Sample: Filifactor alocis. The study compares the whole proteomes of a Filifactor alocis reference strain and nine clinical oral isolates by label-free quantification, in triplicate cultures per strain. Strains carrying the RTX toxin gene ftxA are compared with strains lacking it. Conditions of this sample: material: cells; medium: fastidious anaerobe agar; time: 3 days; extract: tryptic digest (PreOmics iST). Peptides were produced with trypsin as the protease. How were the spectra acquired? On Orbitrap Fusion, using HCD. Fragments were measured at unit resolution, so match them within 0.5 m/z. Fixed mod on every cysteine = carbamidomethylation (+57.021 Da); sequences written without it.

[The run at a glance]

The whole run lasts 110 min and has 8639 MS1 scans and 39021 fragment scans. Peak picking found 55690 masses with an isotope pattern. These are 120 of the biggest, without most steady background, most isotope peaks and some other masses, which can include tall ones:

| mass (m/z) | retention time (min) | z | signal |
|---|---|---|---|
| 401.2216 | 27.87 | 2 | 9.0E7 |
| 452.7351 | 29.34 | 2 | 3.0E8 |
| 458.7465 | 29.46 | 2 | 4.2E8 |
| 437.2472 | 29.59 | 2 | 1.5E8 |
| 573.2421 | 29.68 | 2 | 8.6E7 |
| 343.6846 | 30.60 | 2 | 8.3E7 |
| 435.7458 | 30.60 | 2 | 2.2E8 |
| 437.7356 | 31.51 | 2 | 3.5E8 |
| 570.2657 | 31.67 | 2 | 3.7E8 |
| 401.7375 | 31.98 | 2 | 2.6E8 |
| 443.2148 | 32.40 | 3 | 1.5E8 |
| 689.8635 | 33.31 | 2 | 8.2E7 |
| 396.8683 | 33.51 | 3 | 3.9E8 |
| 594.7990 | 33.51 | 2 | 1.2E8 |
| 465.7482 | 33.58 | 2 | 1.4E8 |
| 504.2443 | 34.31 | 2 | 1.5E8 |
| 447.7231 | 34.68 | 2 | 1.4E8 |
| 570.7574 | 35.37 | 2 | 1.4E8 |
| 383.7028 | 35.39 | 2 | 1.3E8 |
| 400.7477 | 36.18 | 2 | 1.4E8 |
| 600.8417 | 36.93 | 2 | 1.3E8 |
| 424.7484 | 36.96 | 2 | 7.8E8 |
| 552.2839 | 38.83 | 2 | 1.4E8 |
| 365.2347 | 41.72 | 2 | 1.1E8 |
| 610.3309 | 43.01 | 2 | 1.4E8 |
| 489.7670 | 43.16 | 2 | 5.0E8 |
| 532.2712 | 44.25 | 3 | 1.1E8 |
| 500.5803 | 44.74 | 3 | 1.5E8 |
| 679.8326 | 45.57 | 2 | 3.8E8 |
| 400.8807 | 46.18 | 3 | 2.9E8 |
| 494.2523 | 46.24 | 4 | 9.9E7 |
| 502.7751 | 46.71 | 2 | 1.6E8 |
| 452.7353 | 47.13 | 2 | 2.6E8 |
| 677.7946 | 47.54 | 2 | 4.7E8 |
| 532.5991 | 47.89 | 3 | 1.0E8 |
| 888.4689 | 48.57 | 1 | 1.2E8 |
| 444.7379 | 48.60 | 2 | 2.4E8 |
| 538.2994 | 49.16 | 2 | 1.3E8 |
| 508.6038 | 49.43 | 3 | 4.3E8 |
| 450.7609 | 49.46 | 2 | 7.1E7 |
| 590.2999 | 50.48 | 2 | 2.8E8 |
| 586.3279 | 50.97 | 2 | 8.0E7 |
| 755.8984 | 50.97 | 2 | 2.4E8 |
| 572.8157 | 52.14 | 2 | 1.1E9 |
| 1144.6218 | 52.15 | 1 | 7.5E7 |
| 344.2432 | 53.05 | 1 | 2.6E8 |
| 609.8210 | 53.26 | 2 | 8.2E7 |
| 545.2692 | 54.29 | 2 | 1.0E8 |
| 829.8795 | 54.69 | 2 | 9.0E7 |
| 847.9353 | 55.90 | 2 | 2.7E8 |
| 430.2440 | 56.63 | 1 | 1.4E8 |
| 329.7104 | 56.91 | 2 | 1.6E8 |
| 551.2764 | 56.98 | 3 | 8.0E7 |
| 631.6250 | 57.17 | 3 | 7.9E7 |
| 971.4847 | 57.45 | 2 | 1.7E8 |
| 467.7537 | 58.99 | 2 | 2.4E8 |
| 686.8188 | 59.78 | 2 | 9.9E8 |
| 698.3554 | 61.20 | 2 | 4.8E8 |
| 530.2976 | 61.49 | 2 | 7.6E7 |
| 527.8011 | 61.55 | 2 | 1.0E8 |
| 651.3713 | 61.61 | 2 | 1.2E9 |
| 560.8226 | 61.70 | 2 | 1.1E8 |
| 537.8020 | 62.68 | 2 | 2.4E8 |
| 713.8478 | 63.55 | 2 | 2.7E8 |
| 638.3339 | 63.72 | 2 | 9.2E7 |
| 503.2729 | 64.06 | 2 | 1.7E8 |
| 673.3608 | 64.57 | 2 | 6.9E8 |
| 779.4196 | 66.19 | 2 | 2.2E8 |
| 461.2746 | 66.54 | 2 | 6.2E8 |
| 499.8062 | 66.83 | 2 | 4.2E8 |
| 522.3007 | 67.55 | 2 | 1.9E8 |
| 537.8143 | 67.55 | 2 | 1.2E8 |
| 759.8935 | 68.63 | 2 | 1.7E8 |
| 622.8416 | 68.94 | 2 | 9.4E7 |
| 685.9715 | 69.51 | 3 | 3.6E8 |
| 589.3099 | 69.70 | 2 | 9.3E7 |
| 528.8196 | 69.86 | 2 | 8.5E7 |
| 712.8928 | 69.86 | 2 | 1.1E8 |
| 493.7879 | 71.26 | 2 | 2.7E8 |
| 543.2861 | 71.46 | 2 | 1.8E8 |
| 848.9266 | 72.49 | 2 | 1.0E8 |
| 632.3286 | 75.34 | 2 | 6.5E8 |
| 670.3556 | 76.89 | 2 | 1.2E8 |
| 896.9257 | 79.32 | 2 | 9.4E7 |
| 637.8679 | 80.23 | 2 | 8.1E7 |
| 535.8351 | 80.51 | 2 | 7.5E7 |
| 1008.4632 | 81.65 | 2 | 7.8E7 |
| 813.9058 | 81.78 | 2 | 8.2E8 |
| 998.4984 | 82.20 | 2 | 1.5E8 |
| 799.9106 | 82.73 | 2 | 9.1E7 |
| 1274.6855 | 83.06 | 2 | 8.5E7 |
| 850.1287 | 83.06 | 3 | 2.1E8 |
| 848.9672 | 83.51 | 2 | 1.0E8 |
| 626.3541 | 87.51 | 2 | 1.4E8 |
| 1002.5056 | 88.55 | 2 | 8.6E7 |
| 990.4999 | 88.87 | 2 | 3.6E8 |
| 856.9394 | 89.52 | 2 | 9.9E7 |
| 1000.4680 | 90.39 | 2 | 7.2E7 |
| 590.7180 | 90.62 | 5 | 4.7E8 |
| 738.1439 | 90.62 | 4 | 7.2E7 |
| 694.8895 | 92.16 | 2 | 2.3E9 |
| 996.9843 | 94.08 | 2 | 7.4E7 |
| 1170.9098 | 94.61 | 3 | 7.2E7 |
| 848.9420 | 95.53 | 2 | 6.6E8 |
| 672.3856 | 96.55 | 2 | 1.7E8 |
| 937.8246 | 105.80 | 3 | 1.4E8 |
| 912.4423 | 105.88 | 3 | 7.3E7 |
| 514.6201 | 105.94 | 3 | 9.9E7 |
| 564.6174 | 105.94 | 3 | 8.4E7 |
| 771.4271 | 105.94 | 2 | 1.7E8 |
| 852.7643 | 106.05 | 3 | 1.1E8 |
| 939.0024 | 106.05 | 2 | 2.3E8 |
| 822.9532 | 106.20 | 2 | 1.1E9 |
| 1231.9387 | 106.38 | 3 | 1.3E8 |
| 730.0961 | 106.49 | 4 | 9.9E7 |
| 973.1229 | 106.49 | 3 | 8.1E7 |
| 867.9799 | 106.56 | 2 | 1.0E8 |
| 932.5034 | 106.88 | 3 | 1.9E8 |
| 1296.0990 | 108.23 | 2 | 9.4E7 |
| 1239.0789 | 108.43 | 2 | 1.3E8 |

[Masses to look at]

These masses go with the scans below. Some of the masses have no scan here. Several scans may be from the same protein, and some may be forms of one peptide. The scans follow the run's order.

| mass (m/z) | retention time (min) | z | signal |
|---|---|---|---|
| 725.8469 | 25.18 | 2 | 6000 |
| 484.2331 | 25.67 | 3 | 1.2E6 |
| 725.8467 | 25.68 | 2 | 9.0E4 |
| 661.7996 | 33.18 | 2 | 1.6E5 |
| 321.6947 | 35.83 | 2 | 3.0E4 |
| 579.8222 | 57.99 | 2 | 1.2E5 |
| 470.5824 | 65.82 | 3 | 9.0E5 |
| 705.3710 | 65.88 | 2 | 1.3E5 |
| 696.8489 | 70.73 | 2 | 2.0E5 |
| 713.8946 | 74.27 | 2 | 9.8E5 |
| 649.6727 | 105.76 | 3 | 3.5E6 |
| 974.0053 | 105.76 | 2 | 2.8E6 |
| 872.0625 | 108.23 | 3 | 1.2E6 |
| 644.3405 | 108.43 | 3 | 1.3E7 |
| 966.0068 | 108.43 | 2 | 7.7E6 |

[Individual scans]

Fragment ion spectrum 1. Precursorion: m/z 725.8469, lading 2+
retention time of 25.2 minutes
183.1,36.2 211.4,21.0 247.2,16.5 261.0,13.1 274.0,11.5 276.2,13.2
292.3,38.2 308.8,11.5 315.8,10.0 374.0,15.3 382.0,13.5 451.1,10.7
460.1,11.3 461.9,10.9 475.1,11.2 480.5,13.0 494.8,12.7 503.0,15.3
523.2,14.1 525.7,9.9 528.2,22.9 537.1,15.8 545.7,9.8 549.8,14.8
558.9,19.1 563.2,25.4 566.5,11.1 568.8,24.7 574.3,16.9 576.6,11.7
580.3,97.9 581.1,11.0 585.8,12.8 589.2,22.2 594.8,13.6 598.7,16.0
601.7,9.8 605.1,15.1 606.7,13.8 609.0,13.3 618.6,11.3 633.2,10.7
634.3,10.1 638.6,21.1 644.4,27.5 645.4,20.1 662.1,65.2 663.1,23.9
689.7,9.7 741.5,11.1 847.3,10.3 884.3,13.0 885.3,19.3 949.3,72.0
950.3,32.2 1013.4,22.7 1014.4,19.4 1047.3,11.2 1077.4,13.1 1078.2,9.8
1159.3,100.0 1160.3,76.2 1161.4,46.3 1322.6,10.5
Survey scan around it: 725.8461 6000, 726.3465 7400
First choice: KYPIYEEHDEK
Confidence: 0.99
Source protein: Serine hydroxymethyltransferase (glyA, D6GS73)
Peak assignments:
183.1,36.2[n/a] 211.4,21.0[n/a] 247.2,16.5[n/a] 261.0,13.1[n/a] 274.0,11.5[b2-H2O] 276.2,13.2[y2]
292.3,38.2[b2] 308.8,11.5[n/a] 315.8,10.0[n/a] 374.0,15.3[y3-NH3] 382.0,13.5[n/a] 451.1,10.7[n/a]
460.1,11.3[n/a] 461.9,10.9[n/a] 475.1,11.2[y7^2] 480.5,13.0[n/a] 494.8,12.7[n/a] 503.0,15.3[n/a]
523.2,14.1[n/a] 525.7,9.9[n/a] 528.2,22.9[y4] 537.1,15.8[n/a] 545.7,9.8[n/a] 549.8,14.8[n/a]
558.9,19.1[n/a] 563.2,25.4[n/a] 566.5,11.1[n/a] 568.8,24.7[n/a] 574.3,16.9[n/a] 576.6,11.7[n/a]
580.3,97.9[y9^2] 581.1,11.0[n/a] 585.8,12.8[n/a] 589.2,22.2[n/a] 594.8,13.6[n/a] 598.7,16.0[n/a]
601.7,9.8[n/a] 605.1,15.1[n/a] 606.7,13.8[n/a] 609.0,13.3[n/a] 618.6,11.3[n/a] 633.2,10.7[n/a]
634.3,10.1[n/a] 638.6,21.1[n/a] 644.4,27.5[n/a] 645.4,20.1[n/a] 662.1,65.2[y10^2] 663.1,23.9[n/a]
689.7,9.7[n/a] 741.5,11.1[n/a] 847.3,10.3[n/a] 884.3,13.0[n/a] 885.3,19.3[n/a] 949.3,72.0[y7]
950.3,32.2[y7 13C] 1013.4,22.7[n/a] 1014.4,19.4[n/a] 1047.3,11.2[n/a] 1077.4,13.1[n/a] 1078.2,9.8[n/a]
1159.3,100.0[y9] 1160.3,76.2[y9 13C] 1161.4,46.3[n/a] 1322.6,10.5[y10]

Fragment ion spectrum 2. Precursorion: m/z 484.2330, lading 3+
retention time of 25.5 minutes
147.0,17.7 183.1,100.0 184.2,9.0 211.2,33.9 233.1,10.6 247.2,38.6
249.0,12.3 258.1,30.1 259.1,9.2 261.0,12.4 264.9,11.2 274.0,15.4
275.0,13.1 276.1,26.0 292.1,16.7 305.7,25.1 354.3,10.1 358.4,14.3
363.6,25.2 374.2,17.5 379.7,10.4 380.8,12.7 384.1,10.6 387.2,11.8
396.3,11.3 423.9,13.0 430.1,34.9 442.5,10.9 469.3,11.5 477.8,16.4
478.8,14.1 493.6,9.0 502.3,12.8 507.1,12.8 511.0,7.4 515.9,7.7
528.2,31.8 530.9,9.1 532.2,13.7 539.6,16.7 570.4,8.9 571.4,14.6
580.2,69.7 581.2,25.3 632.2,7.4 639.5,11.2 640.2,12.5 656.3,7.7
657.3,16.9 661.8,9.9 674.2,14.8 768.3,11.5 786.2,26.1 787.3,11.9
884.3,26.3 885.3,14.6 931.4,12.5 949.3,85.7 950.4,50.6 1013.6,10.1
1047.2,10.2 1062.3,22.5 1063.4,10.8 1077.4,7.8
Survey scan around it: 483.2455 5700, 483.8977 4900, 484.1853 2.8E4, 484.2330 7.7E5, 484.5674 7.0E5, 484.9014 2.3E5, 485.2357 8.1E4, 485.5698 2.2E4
Same neutral mass as scan 1, in a different charge state and at about the same time. The peaks in common include that scan's b2, y2, y4, y7, y9^2 and y10^2.
First choice: KYPIYEEHDEK
Confidence: 0.99
Source protein: Serine hydroxymethyltransferase (glyA, D6GS73)
Peak assignments:
147.0,17.7[y1] 183.1,100.0[n/a] 184.2,9.0[n/a] 211.2,33.9[n/a] 233.1,10.6[n/a] 247.2,38.6[n/a]
249.0,12.3[n/a] 258.1,30.1[n/a] 259.1,9.2[n/a] 261.0,12.4[n/a] 264.9,11.2[n/a] 274.0,15.4[b2-H2O]
275.0,13.1[n/a] 276.1,26.0[y2] 292.1,16.7[b2] 305.7,25.1[n/a] 354.3,10.1[n/a] 358.4,14.3[n/a]
363.6,25.2[n/a] 374.2,17.5[y3-NH3] 379.7,10.4[n/a] 380.8,12.7[n/a] 384.1,10.6[n/a] 387.2,11.8[n/a]
396.3,11.3[n/a] 423.9,13.0[n/a] 430.1,34.9[n/a] 442.5,10.9[n/a] 469.3,11.5[n/a] 477.8,16.4[n/a]
478.8,14.1[n/a] 493.6,9.0[n/a] 502.3,12.8[b4] 507.1,12.8[n/a] 511.0,7.4[y4-NH3] 515.9,7.7[n/a]
528.2,31.8[y4] 530.9,9.1[b8^2] 532.2,13.7[n/a] 539.6,16.7[n/a] 570.4,8.9[n/a] 571.4,14.6[n/a]
580.2,69.7[y9^2] 581.2,25.3[n/a] 632.2,7.4[n/a] 639.5,11.2[n/a] 640.2,12.5[n/a] 656.3,7.7[n/a]
657.3,16.9[y5] 661.8,9.9[y10^2] 674.2,14.8[n/a] 768.3,11.5[n/a] 786.2,26.1[y6] 787.3,11.9[y6 13C]
884.3,26.3[n/a] 885.3,14.6[n/a] 931.4,12.5[n/a] 949.3,85.7[y7] 950.4,50.6[y7 13C] 1013.6,10.1[n/a]
1047.2,10.2[n/a] 1062.3,22.5[y8] 1063.4,10.8[y8 13C] 1077.4,7.8[n/a]

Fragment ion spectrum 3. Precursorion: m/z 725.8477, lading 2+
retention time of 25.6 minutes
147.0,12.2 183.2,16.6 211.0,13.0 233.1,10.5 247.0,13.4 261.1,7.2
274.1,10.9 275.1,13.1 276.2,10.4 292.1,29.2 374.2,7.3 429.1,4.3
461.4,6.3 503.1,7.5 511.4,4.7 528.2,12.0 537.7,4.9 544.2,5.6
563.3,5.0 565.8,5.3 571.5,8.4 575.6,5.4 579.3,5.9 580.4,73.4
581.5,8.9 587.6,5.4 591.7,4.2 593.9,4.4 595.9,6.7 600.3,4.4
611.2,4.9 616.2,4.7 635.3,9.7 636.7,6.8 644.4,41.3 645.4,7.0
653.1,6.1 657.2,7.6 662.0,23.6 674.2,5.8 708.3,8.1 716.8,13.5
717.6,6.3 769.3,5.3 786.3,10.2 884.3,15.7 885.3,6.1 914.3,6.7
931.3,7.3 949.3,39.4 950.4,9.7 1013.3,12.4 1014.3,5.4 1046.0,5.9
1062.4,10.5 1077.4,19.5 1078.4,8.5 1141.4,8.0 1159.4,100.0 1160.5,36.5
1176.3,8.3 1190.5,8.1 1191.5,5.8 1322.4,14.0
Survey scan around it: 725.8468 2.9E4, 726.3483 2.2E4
Same precursor as scan 1 and at about the same time. Recurring here: scan 1's b2, y4, y7, y9, y9^2, y10 and y10^2.
First choice: KYPIYEEHDEK
Confidence: 0.99
Source protein: Serine hydroxymethyltransferase (glyA, D6GS73)
Peak assignments:
147.0,12.2[y1] 183.2,16.6[n/a] 211.0,13.0[n/a] 233.1,10.5[n/a] 247.0,13.4[n/a] 261.1,7.2[n/a]
274.1,10.9[b2-H2O] 275.1,13.1[b2-NH3] 276.2,10.4[n/a] 292.1,29.2[b2] 374.2,7.3[y3-NH3] 429.1,4.3[n/a]
461.4,6.3[n/a] 503.1,7.5[n/a] 511.4,4.7[n/a] 528.2,12.0[y4] 537.7,4.9[n/a] 544.2,5.6[n/a]
563.3,5.0[n/a] 565.8,5.3[n/a] 571.5,8.4[n/a] 575.6,5.4[n/a] 579.3,5.9[n/a] 580.4,73.4[y9^2]
581.5,8.9[n/a] 587.6,5.4[n/a] 591.7,4.2[n/a] 593.9,4.4[n/a] 595.9,6.7[n/a] 600.3,4.4[n/a]
611.2,4.9[n/a] 616.2,4.7[n/a] 635.3,9.7[n/a] 636.7,6.8[n/a] 644.4,41.3[n/a] 645.4,7.0[n/a]
653.1,6.1[n/a] 657.2,7.6[y5] 662.0,23.6[y10^2] 674.2,5.8[n/a] 708.3,8.1[n/a] 716.8,13.5[parent-H2O^2]
717.6,6.3[n/a] 769.3,5.3[y6-NH3] 786.3,10.2[y6] 884.3,15.7[n/a] 885.3,6.1[n/a] 914.3,6.7[n/a]
931.3,7.3[y7-H2O] 949.3,39.4[y7] 950.4,9.7[y7 13C] 1013.3,12.4[n/a] 1014.3,5.4[n/a] 1046.0,5.9[n/a]
1062.4,10.5[y8] 1077.4,19.5[n/a] 1078.4,8.5[n/a] 1141.4,8.0[y9-H2O] 1159.4,100.0[y9] 1160.5,36.5[y9 13C]
1176.3,8.3[n/a] 1190.5,8.1[n/a] 1191.5,5.8[n/a] 1322.4,14.0[y10]

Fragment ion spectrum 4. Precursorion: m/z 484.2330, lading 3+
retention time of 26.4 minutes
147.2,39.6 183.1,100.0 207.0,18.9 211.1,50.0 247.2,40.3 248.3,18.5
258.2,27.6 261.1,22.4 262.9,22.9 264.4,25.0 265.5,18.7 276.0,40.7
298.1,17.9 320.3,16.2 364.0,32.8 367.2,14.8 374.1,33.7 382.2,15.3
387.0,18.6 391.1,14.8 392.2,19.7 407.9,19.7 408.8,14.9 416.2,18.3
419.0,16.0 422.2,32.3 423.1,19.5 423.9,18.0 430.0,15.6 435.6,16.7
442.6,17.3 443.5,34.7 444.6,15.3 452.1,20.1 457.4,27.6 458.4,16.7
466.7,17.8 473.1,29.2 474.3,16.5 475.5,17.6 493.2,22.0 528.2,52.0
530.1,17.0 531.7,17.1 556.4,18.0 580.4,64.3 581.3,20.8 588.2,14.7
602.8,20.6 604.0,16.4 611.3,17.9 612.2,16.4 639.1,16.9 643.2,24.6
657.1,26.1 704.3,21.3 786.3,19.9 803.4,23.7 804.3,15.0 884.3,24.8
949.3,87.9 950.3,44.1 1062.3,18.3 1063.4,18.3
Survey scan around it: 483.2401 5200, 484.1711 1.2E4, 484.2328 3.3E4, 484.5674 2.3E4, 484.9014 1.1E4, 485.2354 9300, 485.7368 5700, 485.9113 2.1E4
Same precursor as scan 2. The peaks in common include scan 2's y1, y2, y4, y5, y6, y7, y8 and y9^2.
First choice: KYPIYEEHDEK
Confidence: 0.99
Source protein: Serine hydroxymethyltransferase (glyA, D6GS73)
Peak assignments:
147.2,39.6[y1] 183.1,100.0[n/a] 207.0,18.9[n/a] 211.1,50.0[n/a] 247.2,40.3[n/a] 248.3,18.5[n/a]
258.2,27.6[n/a] 261.1,22.4[n/a] 262.9,22.9[y6^3] 264.4,25.0[n/a] 265.5,18.7[n/a] 276.0,40.7[y2]
298.1,17.9[n/a] 320.3,16.2[n/a] 364.0,32.8[n/a] 367.2,14.8[n/a] 374.1,33.7[n/a] 382.2,15.3[n/a]
387.0,18.6[n/a] 391.1,14.8[y3] 392.2,19.7[n/a] 407.9,19.7[n/a] 408.8,14.9[n/a] 416.2,18.3[n/a]
419.0,16.0[n/a] 422.2,32.3[n/a] 423.1,19.5[n/a] 423.9,18.0[n/a] 430.0,15.6[n/a] 435.6,16.7[n/a]
442.6,17.3[n/a] 443.5,34.7[n/a] 444.6,15.3[n/a] 452.1,20.1[n/a] 457.4,27.6[n/a] 458.4,16.7[n/a]
466.7,17.8[n/a] 473.1,29.2[n/a] 474.3,16.5[n/a] 475.5,17.6[y7^2] 493.2,22.0[n/a] 528.2,52.0[y4]
530.1,17.0[n/a] 531.7,17.1[y8^2] 556.4,18.0[n/a] 580.4,64.3[y9^2] 581.3,20.8[n/a] 588.2,14.7[b9^2]
602.8,20.6[n/a] 604.0,16.4[n/a] 611.3,17.9[n/a] 612.2,16.4[n/a] 639.1,16.9[n/a] 643.2,24.6[n/a]
657.1,26.1[y5] 704.3,21.3[n/a] 786.3,19.9[y6] 803.4,23.7[n/a] 804.3,15.0[n/a] 884.3,24.8[n/a]
949.3,87.9[y7] 950.3,44.1[y7 13C] 1062.3,18.3[y8] 1063.4,18.3[n/a]

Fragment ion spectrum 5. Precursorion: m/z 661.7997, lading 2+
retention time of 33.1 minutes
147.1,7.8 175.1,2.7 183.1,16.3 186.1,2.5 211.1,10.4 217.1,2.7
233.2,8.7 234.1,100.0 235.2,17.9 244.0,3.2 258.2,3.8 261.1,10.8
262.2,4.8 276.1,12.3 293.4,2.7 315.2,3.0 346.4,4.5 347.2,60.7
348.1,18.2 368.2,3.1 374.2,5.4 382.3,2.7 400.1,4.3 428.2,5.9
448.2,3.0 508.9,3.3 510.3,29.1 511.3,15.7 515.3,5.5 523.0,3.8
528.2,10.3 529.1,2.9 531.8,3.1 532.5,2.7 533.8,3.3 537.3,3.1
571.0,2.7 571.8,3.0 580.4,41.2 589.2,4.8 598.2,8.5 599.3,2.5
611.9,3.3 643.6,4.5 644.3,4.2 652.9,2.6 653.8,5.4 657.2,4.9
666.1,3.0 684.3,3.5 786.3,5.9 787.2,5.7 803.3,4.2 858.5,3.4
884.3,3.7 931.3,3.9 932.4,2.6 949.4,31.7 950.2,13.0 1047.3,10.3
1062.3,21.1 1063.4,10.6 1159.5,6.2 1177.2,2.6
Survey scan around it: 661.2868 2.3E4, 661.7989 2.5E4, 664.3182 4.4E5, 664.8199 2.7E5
Relative to scan 2, the neutral mass is about 128.09 Da lighter. Recurring here: scan 2's y1, y2, y4, y5, y6, y7, y8 and y9^2.
First choice: YPIYEEHDEK
Confidence: 0.99
Source protein: Serine hydroxymethyltransferase (glyA, D6GS73)
Peak assignments:
147.1,7.8[y1] 175.1,2.7[n/a] 183.1,16.3[n/a] 186.1,2.5[n/a] 211.1,10.4[n/a] 217.1,2.7[n/a]
233.2,8.7[a2] 234.1,100.0[n/a] 235.2,17.9[n/a] 244.0,3.2[n/a] 258.2,3.8[y2-H2O] 261.1,10.8[b2]
262.2,4.8[n/a] 276.1,12.3[y2] 293.4,2.7[n/a] 315.2,3.0[n/a] 346.4,4.5[n/a] 347.2,60.7[n/a]
348.1,18.2[n/a] 368.2,3.1[n/a] 374.2,5.4[n/a] 382.3,2.7[n/a] 400.1,4.3[n/a] 428.2,5.9[n/a]
448.2,3.0[n/a] 508.9,3.3[n/a] 510.3,29.1[y4-H2O] 511.3,15.7[n/a] 515.3,5.5[n/a] 523.0,3.8[n/a]
528.2,10.3[y4] 529.1,2.9[y4 13C] 531.8,3.1[y8^2] 532.5,2.7[n/a] 533.8,3.3[n/a] 537.3,3.1[b4]
571.0,2.7[n/a] 571.8,3.0[n/a] 580.4,41.2[y9^2] 589.2,4.8[n/a] 598.2,8.5[n/a] 599.3,2.5[n/a]
611.9,3.3[n/a] 643.6,4.5[n/a] 644.3,4.2[n/a] 652.9,2.6[parent-H2O^2] 653.8,5.4[n/a] 657.2,4.9[y5]
666.1,3.0[n/a] 684.3,3.5[n/a] 786.3,5.9[y6] 787.2,5.7[n/a] 803.3,4.2[n/a] 858.5,3.4[n/a]
884.3,3.7[n/a] 931.3,3.9[y7-H2O] 932.4,2.6[n/a] 949.4,31.7[y7] 950.2,13.0[y7 13C] 1047.3,10.3[b8]
1062.3,21.1[y8] 1063.4,10.6[y8 13C] 1159.5,6.2[y9] 1177.2,2.6[n/a]

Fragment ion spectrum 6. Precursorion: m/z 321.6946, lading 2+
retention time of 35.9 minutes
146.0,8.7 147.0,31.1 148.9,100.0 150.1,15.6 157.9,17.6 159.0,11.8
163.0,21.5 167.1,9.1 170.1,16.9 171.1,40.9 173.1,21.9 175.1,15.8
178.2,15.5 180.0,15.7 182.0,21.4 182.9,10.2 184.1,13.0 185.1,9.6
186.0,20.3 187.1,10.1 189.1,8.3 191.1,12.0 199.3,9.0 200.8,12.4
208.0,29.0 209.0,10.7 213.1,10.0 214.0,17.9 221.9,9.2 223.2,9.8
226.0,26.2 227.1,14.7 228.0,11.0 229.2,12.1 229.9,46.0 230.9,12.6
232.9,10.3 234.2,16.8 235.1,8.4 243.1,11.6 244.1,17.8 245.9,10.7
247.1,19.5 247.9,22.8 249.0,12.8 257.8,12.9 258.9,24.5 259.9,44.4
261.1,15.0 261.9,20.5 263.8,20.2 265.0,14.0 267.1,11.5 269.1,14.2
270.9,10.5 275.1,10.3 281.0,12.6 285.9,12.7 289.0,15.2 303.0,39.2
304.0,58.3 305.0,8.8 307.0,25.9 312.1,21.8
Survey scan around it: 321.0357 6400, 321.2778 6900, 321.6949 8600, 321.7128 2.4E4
First choice: no peptide assigned

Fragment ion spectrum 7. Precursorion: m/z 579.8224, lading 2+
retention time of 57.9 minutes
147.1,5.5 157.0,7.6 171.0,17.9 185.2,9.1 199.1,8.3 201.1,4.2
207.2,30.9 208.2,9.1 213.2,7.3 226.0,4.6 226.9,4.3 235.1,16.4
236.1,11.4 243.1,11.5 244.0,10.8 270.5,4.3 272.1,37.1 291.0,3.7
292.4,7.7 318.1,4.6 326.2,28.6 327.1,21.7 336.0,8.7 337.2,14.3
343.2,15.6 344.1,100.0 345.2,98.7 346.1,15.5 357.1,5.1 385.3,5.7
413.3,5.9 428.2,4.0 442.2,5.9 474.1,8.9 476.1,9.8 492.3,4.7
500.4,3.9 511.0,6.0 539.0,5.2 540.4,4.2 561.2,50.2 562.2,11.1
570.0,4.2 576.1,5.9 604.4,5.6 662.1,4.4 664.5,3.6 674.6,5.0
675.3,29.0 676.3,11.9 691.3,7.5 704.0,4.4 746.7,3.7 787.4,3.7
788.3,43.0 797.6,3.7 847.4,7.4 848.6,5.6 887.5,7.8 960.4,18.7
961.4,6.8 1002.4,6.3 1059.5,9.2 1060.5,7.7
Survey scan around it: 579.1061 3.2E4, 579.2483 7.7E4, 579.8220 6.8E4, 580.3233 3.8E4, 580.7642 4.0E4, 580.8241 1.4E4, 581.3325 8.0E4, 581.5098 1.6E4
First choice: VGDVLAQDLTK
Confidence: 0.99
Source protein: DUF4261 domain-containing protein (HMPREF0389_01427, D6GTI9)
Peak assignments:
147.1,5.5[y1] 157.0,7.6[b2] 171.0,17.9[n/a] 185.2,9.1[n/a] 199.1,8.3[n/a] 201.1,4.2[n/a]
207.2,30.9[n/a] 208.2,9.1[n/a] 213.2,7.3[n/a] 226.0,4.6[n/a] 226.9,4.3[n/a] 235.1,16.4[n/a]
236.1,11.4[n/a] 243.1,11.5[n/a] 244.0,10.8[n/a] 270.5,4.3[n/a] 272.1,37.1[b3] 291.0,3.7[n/a]
292.4,7.7[n/a] 318.1,4.6[n/a] 326.2,28.6[n/a] 327.1,21.7[n/a] 336.0,8.7[n/a] 337.2,14.3[n/a]
343.2,15.6[y3-H2O or a4] 344.1,100.0[n/a] 345.2,98.7[n/a] 346.1,15.5[n/a] 357.1,5.1[n/a] 385.3,5.7[n/a]
413.3,5.9[n/a] 428.2,4.0[n/a] 442.2,5.9[n/a] 474.1,8.9[n/a] 476.1,9.8[y4] 492.3,4.7[n/a]
500.4,3.9[n/a] 511.0,6.0[n/a] 539.0,5.2[n/a] 540.4,4.2[n/a] 561.2,50.2[n/a] 562.2,11.1[n/a]
570.0,4.2[n/a] 576.1,5.9[n/a] 604.4,5.6[y5] 662.1,4.4[n/a] 664.5,3.6[n/a] 674.6,5.0[n/a]
675.3,29.0[y6] 676.3,11.9[y6 13C] 691.3,7.5[n/a] 704.0,4.4[n/a] 746.7,3.7[n/a] 787.4,3.7[n/a]
788.3,43.0[y7] 797.6,3.7[n/a] 847.4,7.4[n/a] 848.6,5.6[n/a] 887.5,7.8[y8] 960.4,18.7[n/a]
961.4,6.8[n/a] 1002.4,6.3[y9] 1059.5,9.2[y10] 1060.5,7.7[y10 13C]

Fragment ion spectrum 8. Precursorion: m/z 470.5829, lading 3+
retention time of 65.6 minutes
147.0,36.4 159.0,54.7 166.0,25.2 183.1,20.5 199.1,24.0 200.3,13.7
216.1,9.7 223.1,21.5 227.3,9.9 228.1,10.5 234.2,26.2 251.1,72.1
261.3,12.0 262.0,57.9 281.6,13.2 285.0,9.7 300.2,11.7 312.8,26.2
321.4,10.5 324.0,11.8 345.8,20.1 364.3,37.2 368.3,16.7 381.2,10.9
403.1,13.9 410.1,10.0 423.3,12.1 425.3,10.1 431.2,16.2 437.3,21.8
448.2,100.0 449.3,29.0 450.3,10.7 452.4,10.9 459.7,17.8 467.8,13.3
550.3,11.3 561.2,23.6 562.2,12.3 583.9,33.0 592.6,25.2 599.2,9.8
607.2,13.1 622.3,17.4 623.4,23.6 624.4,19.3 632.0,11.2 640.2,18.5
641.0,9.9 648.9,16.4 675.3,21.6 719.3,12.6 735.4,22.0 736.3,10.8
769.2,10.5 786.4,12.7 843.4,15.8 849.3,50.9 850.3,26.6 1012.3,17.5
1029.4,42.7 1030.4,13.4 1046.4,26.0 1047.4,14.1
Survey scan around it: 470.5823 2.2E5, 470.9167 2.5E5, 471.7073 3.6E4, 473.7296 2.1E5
First choice: ILHWGQNIWDK
Confidence: 0.99
Source protein: Serine hydroxymethyltransferase (glyA, D6GS73)
Peak assignments:
147.0,36.4[y1] 159.0,54.7[imm(W)] 166.0,25.2[n/a] 183.1,20.5[n/a] 199.1,24.0[a2] 200.3,13.7[n/a]
216.1,9.7[n/a] 223.1,21.5[n/a] 227.3,9.9[b2] 228.1,10.5[n/a] 234.2,26.2[n/a] 251.1,72.1[n/a]
261.3,12.0[n/a] 262.0,57.9[y2] 281.6,13.2[n/a] 285.0,9.7[n/a] 300.2,11.7[n/a] 312.8,26.2[n/a]
321.4,10.5[n/a] 324.0,11.8[n/a] 345.8,20.1[n/a] 364.3,37.2[b3] 368.3,16.7[b6^2] 381.2,10.9[n/a]
403.1,13.9[n/a] 410.1,10.0[n/a] 423.3,12.1[n/a] 425.3,10.1[b7^2] 431.2,16.2[n/a] 437.3,21.8[n/a]
448.2,100.0[y3] 449.3,29.0[y3 13C] 450.3,10.7[n/a] 452.4,10.9[n/a] 459.7,17.8[n/a] 467.8,13.3[n/a]
550.3,11.3[b4] 561.2,23.6[y4] 562.2,12.3[n/a] 583.9,33.0[n/a] 592.6,25.2[y9^2] 599.2,9.8[n/a]
607.2,13.1[b5] 622.3,17.4[n/a] 623.4,23.6[b10-H2O^2] 624.4,19.3[n/a] 632.0,11.2[n/a] 640.2,18.5[n/a]
641.0,9.9[n/a] 648.9,16.4[y10^2] 675.3,21.6[y5] 719.3,12.6[n/a] 735.4,22.0[b6] 736.3,10.8[b6 13C]
769.2,10.5[n/a] 786.4,12.7[n/a] 843.4,15.8[n/a] 849.3,50.9[b7] 850.3,26.6[b7 13C] 1012.3,17.5[n/a]
1029.4,42.7[n/a] 1030.4,13.4[n/a] 1046.4,26.0[y8] 1047.4,14.1[y8 13C]

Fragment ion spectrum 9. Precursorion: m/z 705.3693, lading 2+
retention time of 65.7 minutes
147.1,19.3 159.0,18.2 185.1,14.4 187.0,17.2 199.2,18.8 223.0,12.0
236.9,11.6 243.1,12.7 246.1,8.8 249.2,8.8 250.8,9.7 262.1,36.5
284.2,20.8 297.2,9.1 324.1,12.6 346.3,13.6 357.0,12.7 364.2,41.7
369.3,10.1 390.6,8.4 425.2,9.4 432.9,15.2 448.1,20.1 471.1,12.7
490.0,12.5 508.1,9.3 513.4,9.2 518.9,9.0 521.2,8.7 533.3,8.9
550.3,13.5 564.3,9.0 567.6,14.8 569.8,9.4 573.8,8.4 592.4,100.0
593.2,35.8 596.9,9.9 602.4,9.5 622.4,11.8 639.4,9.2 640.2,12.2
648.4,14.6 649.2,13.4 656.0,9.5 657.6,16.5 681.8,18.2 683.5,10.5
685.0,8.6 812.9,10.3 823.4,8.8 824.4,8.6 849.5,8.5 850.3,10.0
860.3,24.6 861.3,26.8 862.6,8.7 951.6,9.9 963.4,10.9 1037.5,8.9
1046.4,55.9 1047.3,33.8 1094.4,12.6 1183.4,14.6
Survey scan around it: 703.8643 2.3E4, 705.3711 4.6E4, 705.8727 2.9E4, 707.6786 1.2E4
Same neutral mass as scan 8, in a different charge state and at about the same time. Shared peaks include scan 8's b3, b4, b7, y1, y2, y3, y8 and y9^2.
First choice: ILHWGQNIWDK
Confidence: 0.99
Source protein: Serine hydroxymethyltransferase (glyA, D6GS73)
Peak assignments:
147.1,19.3[y1] 159.0,18.2[imm(W)] 185.1,14.4[n/a] 187.0,17.2[n/a] 199.2,18.8[a2] 223.0,12.0[n/a]
236.9,11.6[n/a] 243.1,12.7[n/a] 246.1,8.8[n/a] 249.2,8.8[n/a] 250.8,9.7[n/a] 262.1,36.5[y2]
284.2,20.8[n/a] 297.2,9.1[n/a] 324.1,12.6[n/a] 346.3,13.6[b3-H2O] 357.0,12.7[n/a] 364.2,41.7[b3]
369.3,10.1[n/a] 390.6,8.4[n/a] 425.2,9.4[n/a] 432.9,15.2[n/a] 448.1,20.1[y3] 471.1,12.7[n/a]
490.0,12.5[n/a] 508.1,9.3[n/a] 513.4,9.2[n/a] 518.9,9.0[n/a] 521.2,8.7[n/a] 533.3,8.9[n/a]
550.3,13.5[b4] 564.3,9.0[n/a] 567.6,14.8[n/a] 569.8,9.4[n/a] 573.8,8.4[n/a] 592.4,100.0[y9^2]
593.2,35.8[n/a] 596.9,9.9[n/a] 602.4,9.5[n/a] 622.4,11.8[n/a] 639.4,9.2[n/a] 640.2,12.2[n/a]
648.4,14.6[n/a] 649.2,13.4[n/a] 656.0,9.5[n/a] 657.6,16.5[n/a] 681.8,18.2[n/a] 683.5,10.5[n/a]
685.0,8.6[n/a] 812.9,10.3[n/a] 823.4,8.8[n/a] 824.4,8.6[n/a] 849.5,8.5[b7] 850.3,10.0[n/a]
860.3,24.6[y7] 861.3,26.8[n/a] 862.6,8.7[n/a] 951.6,9.9[n/a] 963.4,10.9[n/a] 1037.5,8.9[n/a]
1046.4,55.9[y8] 1047.3,33.8[y8 13C] 1094.4,12.6[n/a] 1183.4,14.6[y9]

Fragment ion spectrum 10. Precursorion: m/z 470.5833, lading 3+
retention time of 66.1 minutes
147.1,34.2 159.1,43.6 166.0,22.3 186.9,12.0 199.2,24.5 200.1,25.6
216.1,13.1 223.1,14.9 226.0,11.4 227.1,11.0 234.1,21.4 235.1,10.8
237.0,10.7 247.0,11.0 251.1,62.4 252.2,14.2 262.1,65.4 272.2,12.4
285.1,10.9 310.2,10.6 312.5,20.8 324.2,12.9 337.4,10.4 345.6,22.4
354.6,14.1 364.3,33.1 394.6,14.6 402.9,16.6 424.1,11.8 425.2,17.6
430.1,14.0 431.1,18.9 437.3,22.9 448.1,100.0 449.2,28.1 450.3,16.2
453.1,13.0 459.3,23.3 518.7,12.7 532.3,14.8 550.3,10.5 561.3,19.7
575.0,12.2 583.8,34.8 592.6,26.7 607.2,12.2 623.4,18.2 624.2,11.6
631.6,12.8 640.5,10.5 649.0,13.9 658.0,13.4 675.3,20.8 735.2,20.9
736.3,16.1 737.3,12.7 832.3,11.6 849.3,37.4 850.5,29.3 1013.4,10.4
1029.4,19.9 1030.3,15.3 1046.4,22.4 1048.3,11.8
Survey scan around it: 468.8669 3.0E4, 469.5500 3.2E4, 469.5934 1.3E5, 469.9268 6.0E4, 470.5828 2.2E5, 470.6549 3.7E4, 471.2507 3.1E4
The same precursor as scan 8 and at about the same time. The peaks in common include scan 8's b7^2, y1, y2, y3, y4, y5, y8 and y10^2.
First choice: ILHWGQNIWDK
Confidence: 0.99
Source protein: Serine hydroxymethyltransferase (glyA, D6GS73)
Peak assignments:
147.1,34.2[y1] 159.1,43.6[imm(W)] 166.0,22.3[n/a] 186.9,12.0[n/a] 199.2,24.5[a2] 200.1,25.6[n/a]
216.1,13.1[n/a] 223.1,14.9[n/a] 226.0,11.4[n/a] 227.1,11.0[n/a] 234.1,21.4[n/a] 235.1,10.8[n/a]
237.0,10.7[n/a] 247.0,11.0[n/a] 251.1,62.4[n/a] 252.2,14.2[n/a] 262.1,65.4[y2] 272.2,12.4[n/a]
285.1,10.9[n/a] 310.2,10.6[n/a] 312.5,20.8[n/a] 324.2,12.9[n/a] 337.4,10.4[n/a] 345.6,22.4[n/a]
354.6,14.1[n/a] 364.3,33.1[b3] 394.6,14.6[n/a] 402.9,16.6[n/a] 424.1,11.8[n/a] 425.2,17.6[b7^2]
430.1,14.0[y3-H2O] 431.1,18.9[y3-NH3 or y7^2] 437.3,22.9[n/a] 448.1,100.0[y3] 449.2,28.1[y3 13C] 450.3,16.2[n/a]
453.1,13.0[n/a] 459.3,23.3[n/a] 518.7,12.7[n/a] 532.3,14.8[b4-H2O] 550.3,10.5[b4] 561.3,19.7[y4]
575.0,12.2[b9^2] 583.8,34.8[n/a] 592.6,26.7[n/a] 607.2,12.2[b5] 623.4,18.2[b10-H2O^2] 624.2,11.6[n/a]
631.6,12.8[n/a] 640.5,10.5[n/a] 649.0,13.9[y10^2] 658.0,13.4[n/a] 675.3,20.8[y5] 735.2,20.9[n/a]
736.3,16.1[n/a] 737.3,12.7[n/a] 832.3,11.6[n/a] 849.3,37.4[b7] 850.5,29.3[n/a] 1013.4,10.4[n/a]
1029.4,19.9[y8-NH3] 1030.3,15.3[y8-NH3 13C] 1046.4,22.4[y8] 1048.3,11.8[n/a]

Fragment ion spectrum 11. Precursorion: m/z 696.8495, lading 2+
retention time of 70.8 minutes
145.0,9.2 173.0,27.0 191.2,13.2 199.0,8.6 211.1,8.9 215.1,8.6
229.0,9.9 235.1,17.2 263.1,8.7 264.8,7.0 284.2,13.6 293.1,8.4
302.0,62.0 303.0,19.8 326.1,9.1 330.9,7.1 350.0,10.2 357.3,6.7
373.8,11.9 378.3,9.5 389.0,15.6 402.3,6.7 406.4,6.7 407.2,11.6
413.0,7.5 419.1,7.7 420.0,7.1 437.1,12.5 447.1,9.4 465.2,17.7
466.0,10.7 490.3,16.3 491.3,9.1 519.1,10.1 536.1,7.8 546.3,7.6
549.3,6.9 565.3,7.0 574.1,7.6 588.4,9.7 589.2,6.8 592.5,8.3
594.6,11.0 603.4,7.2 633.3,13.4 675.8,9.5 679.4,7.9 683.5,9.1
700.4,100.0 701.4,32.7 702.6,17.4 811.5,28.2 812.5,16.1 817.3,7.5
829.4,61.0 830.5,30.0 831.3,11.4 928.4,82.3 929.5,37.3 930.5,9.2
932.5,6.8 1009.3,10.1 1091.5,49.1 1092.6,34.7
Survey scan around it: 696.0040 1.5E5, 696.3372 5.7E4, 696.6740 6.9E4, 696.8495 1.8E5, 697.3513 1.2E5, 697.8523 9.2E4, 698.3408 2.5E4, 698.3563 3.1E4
First choice: no confident match

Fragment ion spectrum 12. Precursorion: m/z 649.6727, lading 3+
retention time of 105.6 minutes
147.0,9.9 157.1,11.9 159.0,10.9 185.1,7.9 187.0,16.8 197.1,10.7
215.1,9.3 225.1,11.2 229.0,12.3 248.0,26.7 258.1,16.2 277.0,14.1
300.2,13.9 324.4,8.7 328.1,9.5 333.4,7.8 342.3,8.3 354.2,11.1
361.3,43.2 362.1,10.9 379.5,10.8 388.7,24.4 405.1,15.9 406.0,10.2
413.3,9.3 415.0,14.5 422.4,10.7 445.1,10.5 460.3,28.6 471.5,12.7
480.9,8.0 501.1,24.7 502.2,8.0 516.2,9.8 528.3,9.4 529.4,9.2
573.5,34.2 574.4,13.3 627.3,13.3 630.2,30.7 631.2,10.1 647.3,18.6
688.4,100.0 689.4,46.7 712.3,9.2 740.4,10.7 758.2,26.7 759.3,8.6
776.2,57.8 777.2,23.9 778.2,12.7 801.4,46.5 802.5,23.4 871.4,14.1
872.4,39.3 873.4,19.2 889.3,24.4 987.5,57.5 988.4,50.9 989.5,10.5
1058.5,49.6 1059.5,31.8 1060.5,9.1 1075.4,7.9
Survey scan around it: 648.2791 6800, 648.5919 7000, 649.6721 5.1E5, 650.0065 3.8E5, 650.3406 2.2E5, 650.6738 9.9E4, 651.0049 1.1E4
First choice: ELEM[Oxidation]EQIADAIDLVLTK
Confidence: 0.99
Source protein: Serine hydroxymethyltransferase (glyA, D6GS73)
Peak assignments:
147.0,9.9[y1] 157.1,11.9[n/a] 159.0,10.9[n/a] 185.1,7.9[n/a] 187.0,16.8[n/a] 197.1,10.7[n/a]
215.1,9.3[a2] 225.1,11.2[b2-H2O] 229.0,12.3[n/a] 248.0,26.7[y2] 258.1,16.2[n/a] 277.0,14.1[n/a]
300.2,13.9[n/a] 324.4,8.7[n/a] 328.1,9.5[n/a] 333.4,7.8[n/a] 342.3,8.3[n/a] 354.2,11.1[n/a]
361.3,43.2[y3] 362.1,10.9[y3 13C] 379.5,10.8[n/a] 388.7,24.4[n/a] 405.1,15.9[n/a] 406.0,10.2[n/a]
413.3,9.3[n/a] 415.0,14.5[n/a] 422.4,10.7[n/a] 445.1,10.5[n/a] 460.3,28.6[y4] 471.5,12.7[n/a]
480.9,8.0[b8^2] 501.1,24.7[b4-H2O] 502.2,8.0[b4-H2O 13C] 516.2,9.8[n/a] 528.3,9.4[n/a] 529.4,9.2[n/a]
573.5,34.2[y5] 574.4,13.3[y5 13C] 627.3,13.3[n/a] 630.2,30.7[b11^2] 631.2,10.1[n/a] 647.3,18.6[n/a]
688.4,100.0[y6] 689.4,46.7[y6 13C] 712.3,9.2[n/a] 740.4,10.7[n/a] 758.2,26.7[b6-H2O] 759.3,8.6[b6-H2O 13C]
776.2,57.8[b6] 777.2,23.9[b6 13C] 778.2,12.7[n/a] 801.4,46.5[y7] 802.5,23.4[y7 13C] 871.4,14.1[b7-H2O]
872.4,39.3[y8] 873.4,19.2[y8 13C] 889.3,24.4[b7] 987.5,57.5[y9] 988.4,50.9[n/a] 989.5,10.5[n/a]
1058.5,49.6[y10] 1059.5,31.8[y10 13C] 1060.5,9.1[n/a] 1075.4,7.9[b9]

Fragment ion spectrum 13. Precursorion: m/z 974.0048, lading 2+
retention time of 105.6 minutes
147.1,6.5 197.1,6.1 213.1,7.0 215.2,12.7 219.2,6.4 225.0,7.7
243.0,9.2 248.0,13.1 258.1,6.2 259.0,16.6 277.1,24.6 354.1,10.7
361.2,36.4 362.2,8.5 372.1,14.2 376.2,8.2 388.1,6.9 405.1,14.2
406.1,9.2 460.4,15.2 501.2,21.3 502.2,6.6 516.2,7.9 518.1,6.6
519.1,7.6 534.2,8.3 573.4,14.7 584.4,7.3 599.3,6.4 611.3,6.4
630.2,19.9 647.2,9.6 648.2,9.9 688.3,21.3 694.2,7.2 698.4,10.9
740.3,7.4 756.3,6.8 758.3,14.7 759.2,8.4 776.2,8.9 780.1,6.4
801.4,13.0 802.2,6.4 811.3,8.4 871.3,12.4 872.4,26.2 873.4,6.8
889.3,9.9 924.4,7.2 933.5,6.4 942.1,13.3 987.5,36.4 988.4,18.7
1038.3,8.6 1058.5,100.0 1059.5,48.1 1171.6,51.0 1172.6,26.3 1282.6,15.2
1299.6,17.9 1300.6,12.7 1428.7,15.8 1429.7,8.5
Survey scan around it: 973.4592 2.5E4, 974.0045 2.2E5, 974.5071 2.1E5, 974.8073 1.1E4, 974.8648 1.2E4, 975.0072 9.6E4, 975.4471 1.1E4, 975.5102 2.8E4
Same neutral mass as scan 12, in a different charge state and at about the same time. Recurring here: scan 12's y3, y4, y5, y6, y7, y8, y9 and y10.
First choice: ELEM[Oxidation]EQIADAIDLVLTK
Confidence: 0.99
Source protein: Serine hydroxymethyltransferase (glyA, D6GS73)
Peak assignments:
147.1,6.5[y1] 197.1,6.1[n/a] 213.1,7.0[n/a] 215.2,12.7[a2] 219.2,6.4[n/a] 225.0,7.7[b2-H2O]
243.0,9.2[b2] 248.0,13.1[y2] 258.1,6.2[n/a] 259.0,16.6[n/a] 277.1,24.6[n/a] 354.1,10.7[b3-H2O]
361.2,36.4[y3] 362.2,8.5[y3 13C] 372.1,14.2[b3] 376.2,8.2[n/a] 388.1,6.9[n/a] 405.1,14.2[n/a]
406.1,9.2[n/a] 460.4,15.2[y4] 501.2,21.3[b4-H2O] 502.2,6.6[b4-H2O 13C] 516.2,7.9[n/a] 518.1,6.6[n/a]
519.1,7.6[b4] 534.2,8.3[n/a] 573.4,14.7[y5] 584.4,7.3[n/a] 599.3,6.4[n/a] 611.3,6.4[n/a]
630.2,19.9[b5-H2O] 647.2,9.6[n/a] 648.2,9.9[b5] 688.3,21.3[y6] 694.2,7.2[n/a] 698.4,10.9[n/a]
740.3,7.4[n/a] 756.3,6.8[n/a] 758.3,14.7[b6-H2O] 759.2,8.4[n/a] 776.2,8.9[b6] 780.1,6.4[n/a]
801.4,13.0[y7] 802.2,6.4[y7 13C] 811.3,8.4[n/a] 871.3,12.4[b7-H2O] 872.4,26.2[y8] 873.4,6.8[y8 13C]
889.3,9.9[b7] 924.4,7.2[n/a] 933.5,6.4[n/a] 942.1,13.3[n/a] 987.5,36.4[y9] 988.4,18.7[y9 13C]
1038.3,8.6[n/a] 1058.5,100.0[y10] 1059.5,48.1[y10 13C] 1171.6,51.0[y11] 1172.6,26.3[y11 13C] 1282.6,15.2[y12-NH3]
1299.6,17.9[y12] 1300.6,12.7[y12 13C] 1428.7,15.8[y13] 1429.7,8.5[y13 13C]

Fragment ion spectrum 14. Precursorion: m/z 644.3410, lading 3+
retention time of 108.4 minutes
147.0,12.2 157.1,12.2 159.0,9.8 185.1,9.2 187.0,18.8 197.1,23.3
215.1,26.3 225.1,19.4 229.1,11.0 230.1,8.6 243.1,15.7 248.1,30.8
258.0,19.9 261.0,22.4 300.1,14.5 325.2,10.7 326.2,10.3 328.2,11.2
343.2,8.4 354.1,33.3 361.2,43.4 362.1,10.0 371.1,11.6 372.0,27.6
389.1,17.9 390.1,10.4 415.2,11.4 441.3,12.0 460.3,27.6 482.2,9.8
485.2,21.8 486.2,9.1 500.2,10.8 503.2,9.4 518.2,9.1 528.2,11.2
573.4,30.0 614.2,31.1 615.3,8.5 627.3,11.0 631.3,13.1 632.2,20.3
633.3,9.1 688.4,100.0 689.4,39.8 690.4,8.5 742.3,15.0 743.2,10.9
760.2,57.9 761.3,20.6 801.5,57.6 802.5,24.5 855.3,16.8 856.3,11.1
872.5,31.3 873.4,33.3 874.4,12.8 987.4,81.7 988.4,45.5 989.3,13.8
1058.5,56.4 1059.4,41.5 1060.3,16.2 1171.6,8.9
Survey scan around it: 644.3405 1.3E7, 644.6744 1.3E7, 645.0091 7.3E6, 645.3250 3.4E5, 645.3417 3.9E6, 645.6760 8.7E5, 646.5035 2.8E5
Relative to scan 13, the neutral mass is about 15.99 Da lighter. The peaks in common include that scan's y4, y5, y6, y7, y8, y9, y10 and y11. Moved by the same mass: that scan's b4 to 503.2, b5 to 632.2, b6 to 760.2, b7 to 873.4.
First choice: ELEMEQIADAIDLVLTK
Confidence: 0.99
Source protein: Serine hydroxymethyltransferase (glyA, D6GS73)
Peak assignments:
147.0,12.2[y1] 157.1,12.2[n/a] 159.0,9.8[n/a] 185.1,9.2[n/a] 187.0,18.8[n/a] 197.1,23.3[n/a]
215.1,26.3[a2] 225.1,19.4[b2-H2O] 229.1,11.0[n/a] 230.1,8.6[n/a] 243.1,15.7[b2] 248.1,30.8[y2]
258.0,19.9[n/a] 261.0,22.4[n/a] 300.1,14.5[n/a] 325.2,10.7[n/a] 326.2,10.3[n/a] 328.2,11.2[n/a]
343.2,8.4[y3-H2O] 354.1,33.3[b3-H2O] 361.2,43.4[y3] 362.1,10.0[y3 13C] 371.1,11.6[n/a] 372.0,27.6[n/a]
389.1,17.9[n/a] 390.1,10.4[n/a] 415.2,11.4[n/a] 441.3,12.0[n/a] 460.3,27.6[y4] 482.2,9.8[n/a]
485.2,21.8[b4-H2O or y9-H2O^2] 486.2,9.1[n/a] 500.2,10.8[n/a] 503.2,9.4[b4] 518.2,9.1[n/a] 528.2,11.2[n/a]
573.4,30.0[y5] 614.2,31.1[b5-H2O] 615.3,8.5[b5-H2O 13C] 627.3,11.0[n/a] 631.3,13.1[n/a] 632.2,20.3[b5]
633.3,9.1[b5 13C] 688.4,100.0[y6] 689.4,39.8[y6 13C] 690.4,8.5[n/a] 742.3,15.0[b6-H2O] 743.2,10.9[n/a]
760.2,57.9[b6] 761.3,20.6[b6 13C] 801.5,57.6[y7] 802.5,24.5[y7 13C] 855.3,16.8[b7-H2O] 856.3,11.1[n/a]
872.5,31.3[y8] 873.4,33.3[b7] 874.4,12.8[b7 13C] 987.4,81.7[y9] 988.4,45.5[y9 13C] 989.3,13.8[n/a]
1058.5,56.4[y10] 1059.4,41.5[n/a] 1060.3,16.2[n/a] 1171.6,8.9[y11]

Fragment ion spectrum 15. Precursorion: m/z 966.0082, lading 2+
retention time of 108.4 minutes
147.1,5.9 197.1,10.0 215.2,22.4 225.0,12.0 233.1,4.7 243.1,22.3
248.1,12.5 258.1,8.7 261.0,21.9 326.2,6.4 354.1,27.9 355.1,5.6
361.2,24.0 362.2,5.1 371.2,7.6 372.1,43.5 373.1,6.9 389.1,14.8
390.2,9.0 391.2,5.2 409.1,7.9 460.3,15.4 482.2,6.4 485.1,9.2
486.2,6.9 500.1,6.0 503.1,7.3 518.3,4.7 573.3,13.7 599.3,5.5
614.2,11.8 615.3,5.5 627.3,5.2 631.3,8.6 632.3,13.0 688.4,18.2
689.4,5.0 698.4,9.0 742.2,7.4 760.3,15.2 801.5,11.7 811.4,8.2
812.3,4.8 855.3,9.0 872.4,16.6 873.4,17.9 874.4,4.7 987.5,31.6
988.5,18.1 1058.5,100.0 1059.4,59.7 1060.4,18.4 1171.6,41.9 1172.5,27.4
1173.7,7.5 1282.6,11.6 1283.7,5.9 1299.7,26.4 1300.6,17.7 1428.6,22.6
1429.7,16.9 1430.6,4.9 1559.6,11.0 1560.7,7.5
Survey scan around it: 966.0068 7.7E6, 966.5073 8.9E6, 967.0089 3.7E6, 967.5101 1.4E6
Same neutral mass as scan 14, at another charge and at about the same time. The peaks in common include scan 14's y4, y5, y6, y7, y8, y9, y10 and y11.
First choice: ELEMEQIADAIDLVLTK
Confidence: 0.99
Source protein: Serine hydroxymethyltransferase (glyA, D6GS73)
Peak assignments:
147.1,5.9[y1] 197.1,10.0[n/a] 215.2,22.4[a2] 225.0,12.0[b2-H2O] 233.1,4.7[n/a] 243.1,22.3[b2]
248.1,12.5[y2] 258.1,8.7[n/a] 261.0,21.9[n/a] 326.2,6.4[n/a] 354.1,27.9[b3-H2O] 355.1,5.6[n/a]
361.2,24.0[y3] 362.2,5.1[y3 13C] 371.2,7.6[n/a] 372.1,43.5[b3] 373.1,6.9[b3 13C] 389.1,14.8[n/a]
390.2,9.0[n/a] 391.2,5.2[n/a] 409.1,7.9[n/a] 460.3,15.4[y4] 482.2,6.4[n/a] 485.1,9.2[b4-H2O]
486.2,6.9[n/a] 500.1,6.0[n/a] 503.1,7.3[b4] 518.3,4.7[n/a] 573.3,13.7[y5] 599.3,5.5[n/a]
614.2,11.8[b5-H2O] 615.3,5.5[b5-H2O 13C] 627.3,5.2[n/a] 631.3,8.6[n/a] 632.3,13.0[b5] 688.4,18.2[y6]
689.4,5.0[y6 13C] 698.4,9.0[n/a] 742.2,7.4[b6-H2O] 760.3,15.2[b6] 801.5,11.7[y7] 811.4,8.2[n/a]
812.3,4.8[n/a] 855.3,9.0[b7-H2O] 872.4,16.6[y8] 873.4,17.9[b7] 874.4,4.7[b7 13C] 987.5,31.6[y9]
988.5,18.1[y9 13C] 1058.5,100.0[y10] 1059.4,59.7[n/a] 1060.4,18.4[n/a] 1171.6,41.9[y11] 1172.5,27.4[y11 13C]
1173.7,7.5[n/a] 1282.6,11.6[y12-NH3] 1283.7,5.9[y12-NH3 13C] 1299.7,26.4[y12] 1300.6,17.7[y12 13C] 1428.6,22.6[y13]
1429.7,16.9[y13 13C] 1430.6,4.9[n/a] 1559.6,11.0[y14] 1560.7,7.5[y14 13C]

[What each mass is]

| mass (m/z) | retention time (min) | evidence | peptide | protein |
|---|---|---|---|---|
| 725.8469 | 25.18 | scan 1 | KYPIYEEHDEK | glyA |
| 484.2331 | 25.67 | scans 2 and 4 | KYPIYEEHDEK | glyA |
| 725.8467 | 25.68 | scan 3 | KYPIYEEHDEK | glyA |
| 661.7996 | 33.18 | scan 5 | YPIYEEHDEK | glyA |
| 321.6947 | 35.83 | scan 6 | no label | - |
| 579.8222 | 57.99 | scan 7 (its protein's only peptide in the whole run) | VGDVLAQDLTK | DUF4261 domain-containing protein (D6GTI9) (rests on one peptide) |
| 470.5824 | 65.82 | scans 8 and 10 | ILHWGQNIWDK | glyA |
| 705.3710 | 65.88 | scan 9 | ILHWGQNIWDK | glyA |
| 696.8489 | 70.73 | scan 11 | no label | - |
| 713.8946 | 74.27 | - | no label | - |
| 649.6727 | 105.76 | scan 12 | ELEM[Oxidation]EQIADAIDLVLTK | glyA |
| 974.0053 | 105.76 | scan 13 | ELEM[Oxidation]EQIADAIDLVLTK | glyA |
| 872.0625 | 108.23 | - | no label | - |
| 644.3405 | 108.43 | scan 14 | ELEMEQIADAIDLVLTK | glyA |
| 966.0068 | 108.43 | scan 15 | ELEMEQIADAIDLVLTK | glyA |

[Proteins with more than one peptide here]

- Scans 1, 2, 3, 4, 5, 8, 9, 10, 12, 13, 14 and 15: 4 peptides of Serine hydroxymethyltransferase (glyA, D6GS73). These scans cover residues 366-382 and 398-419 of its 422 residues.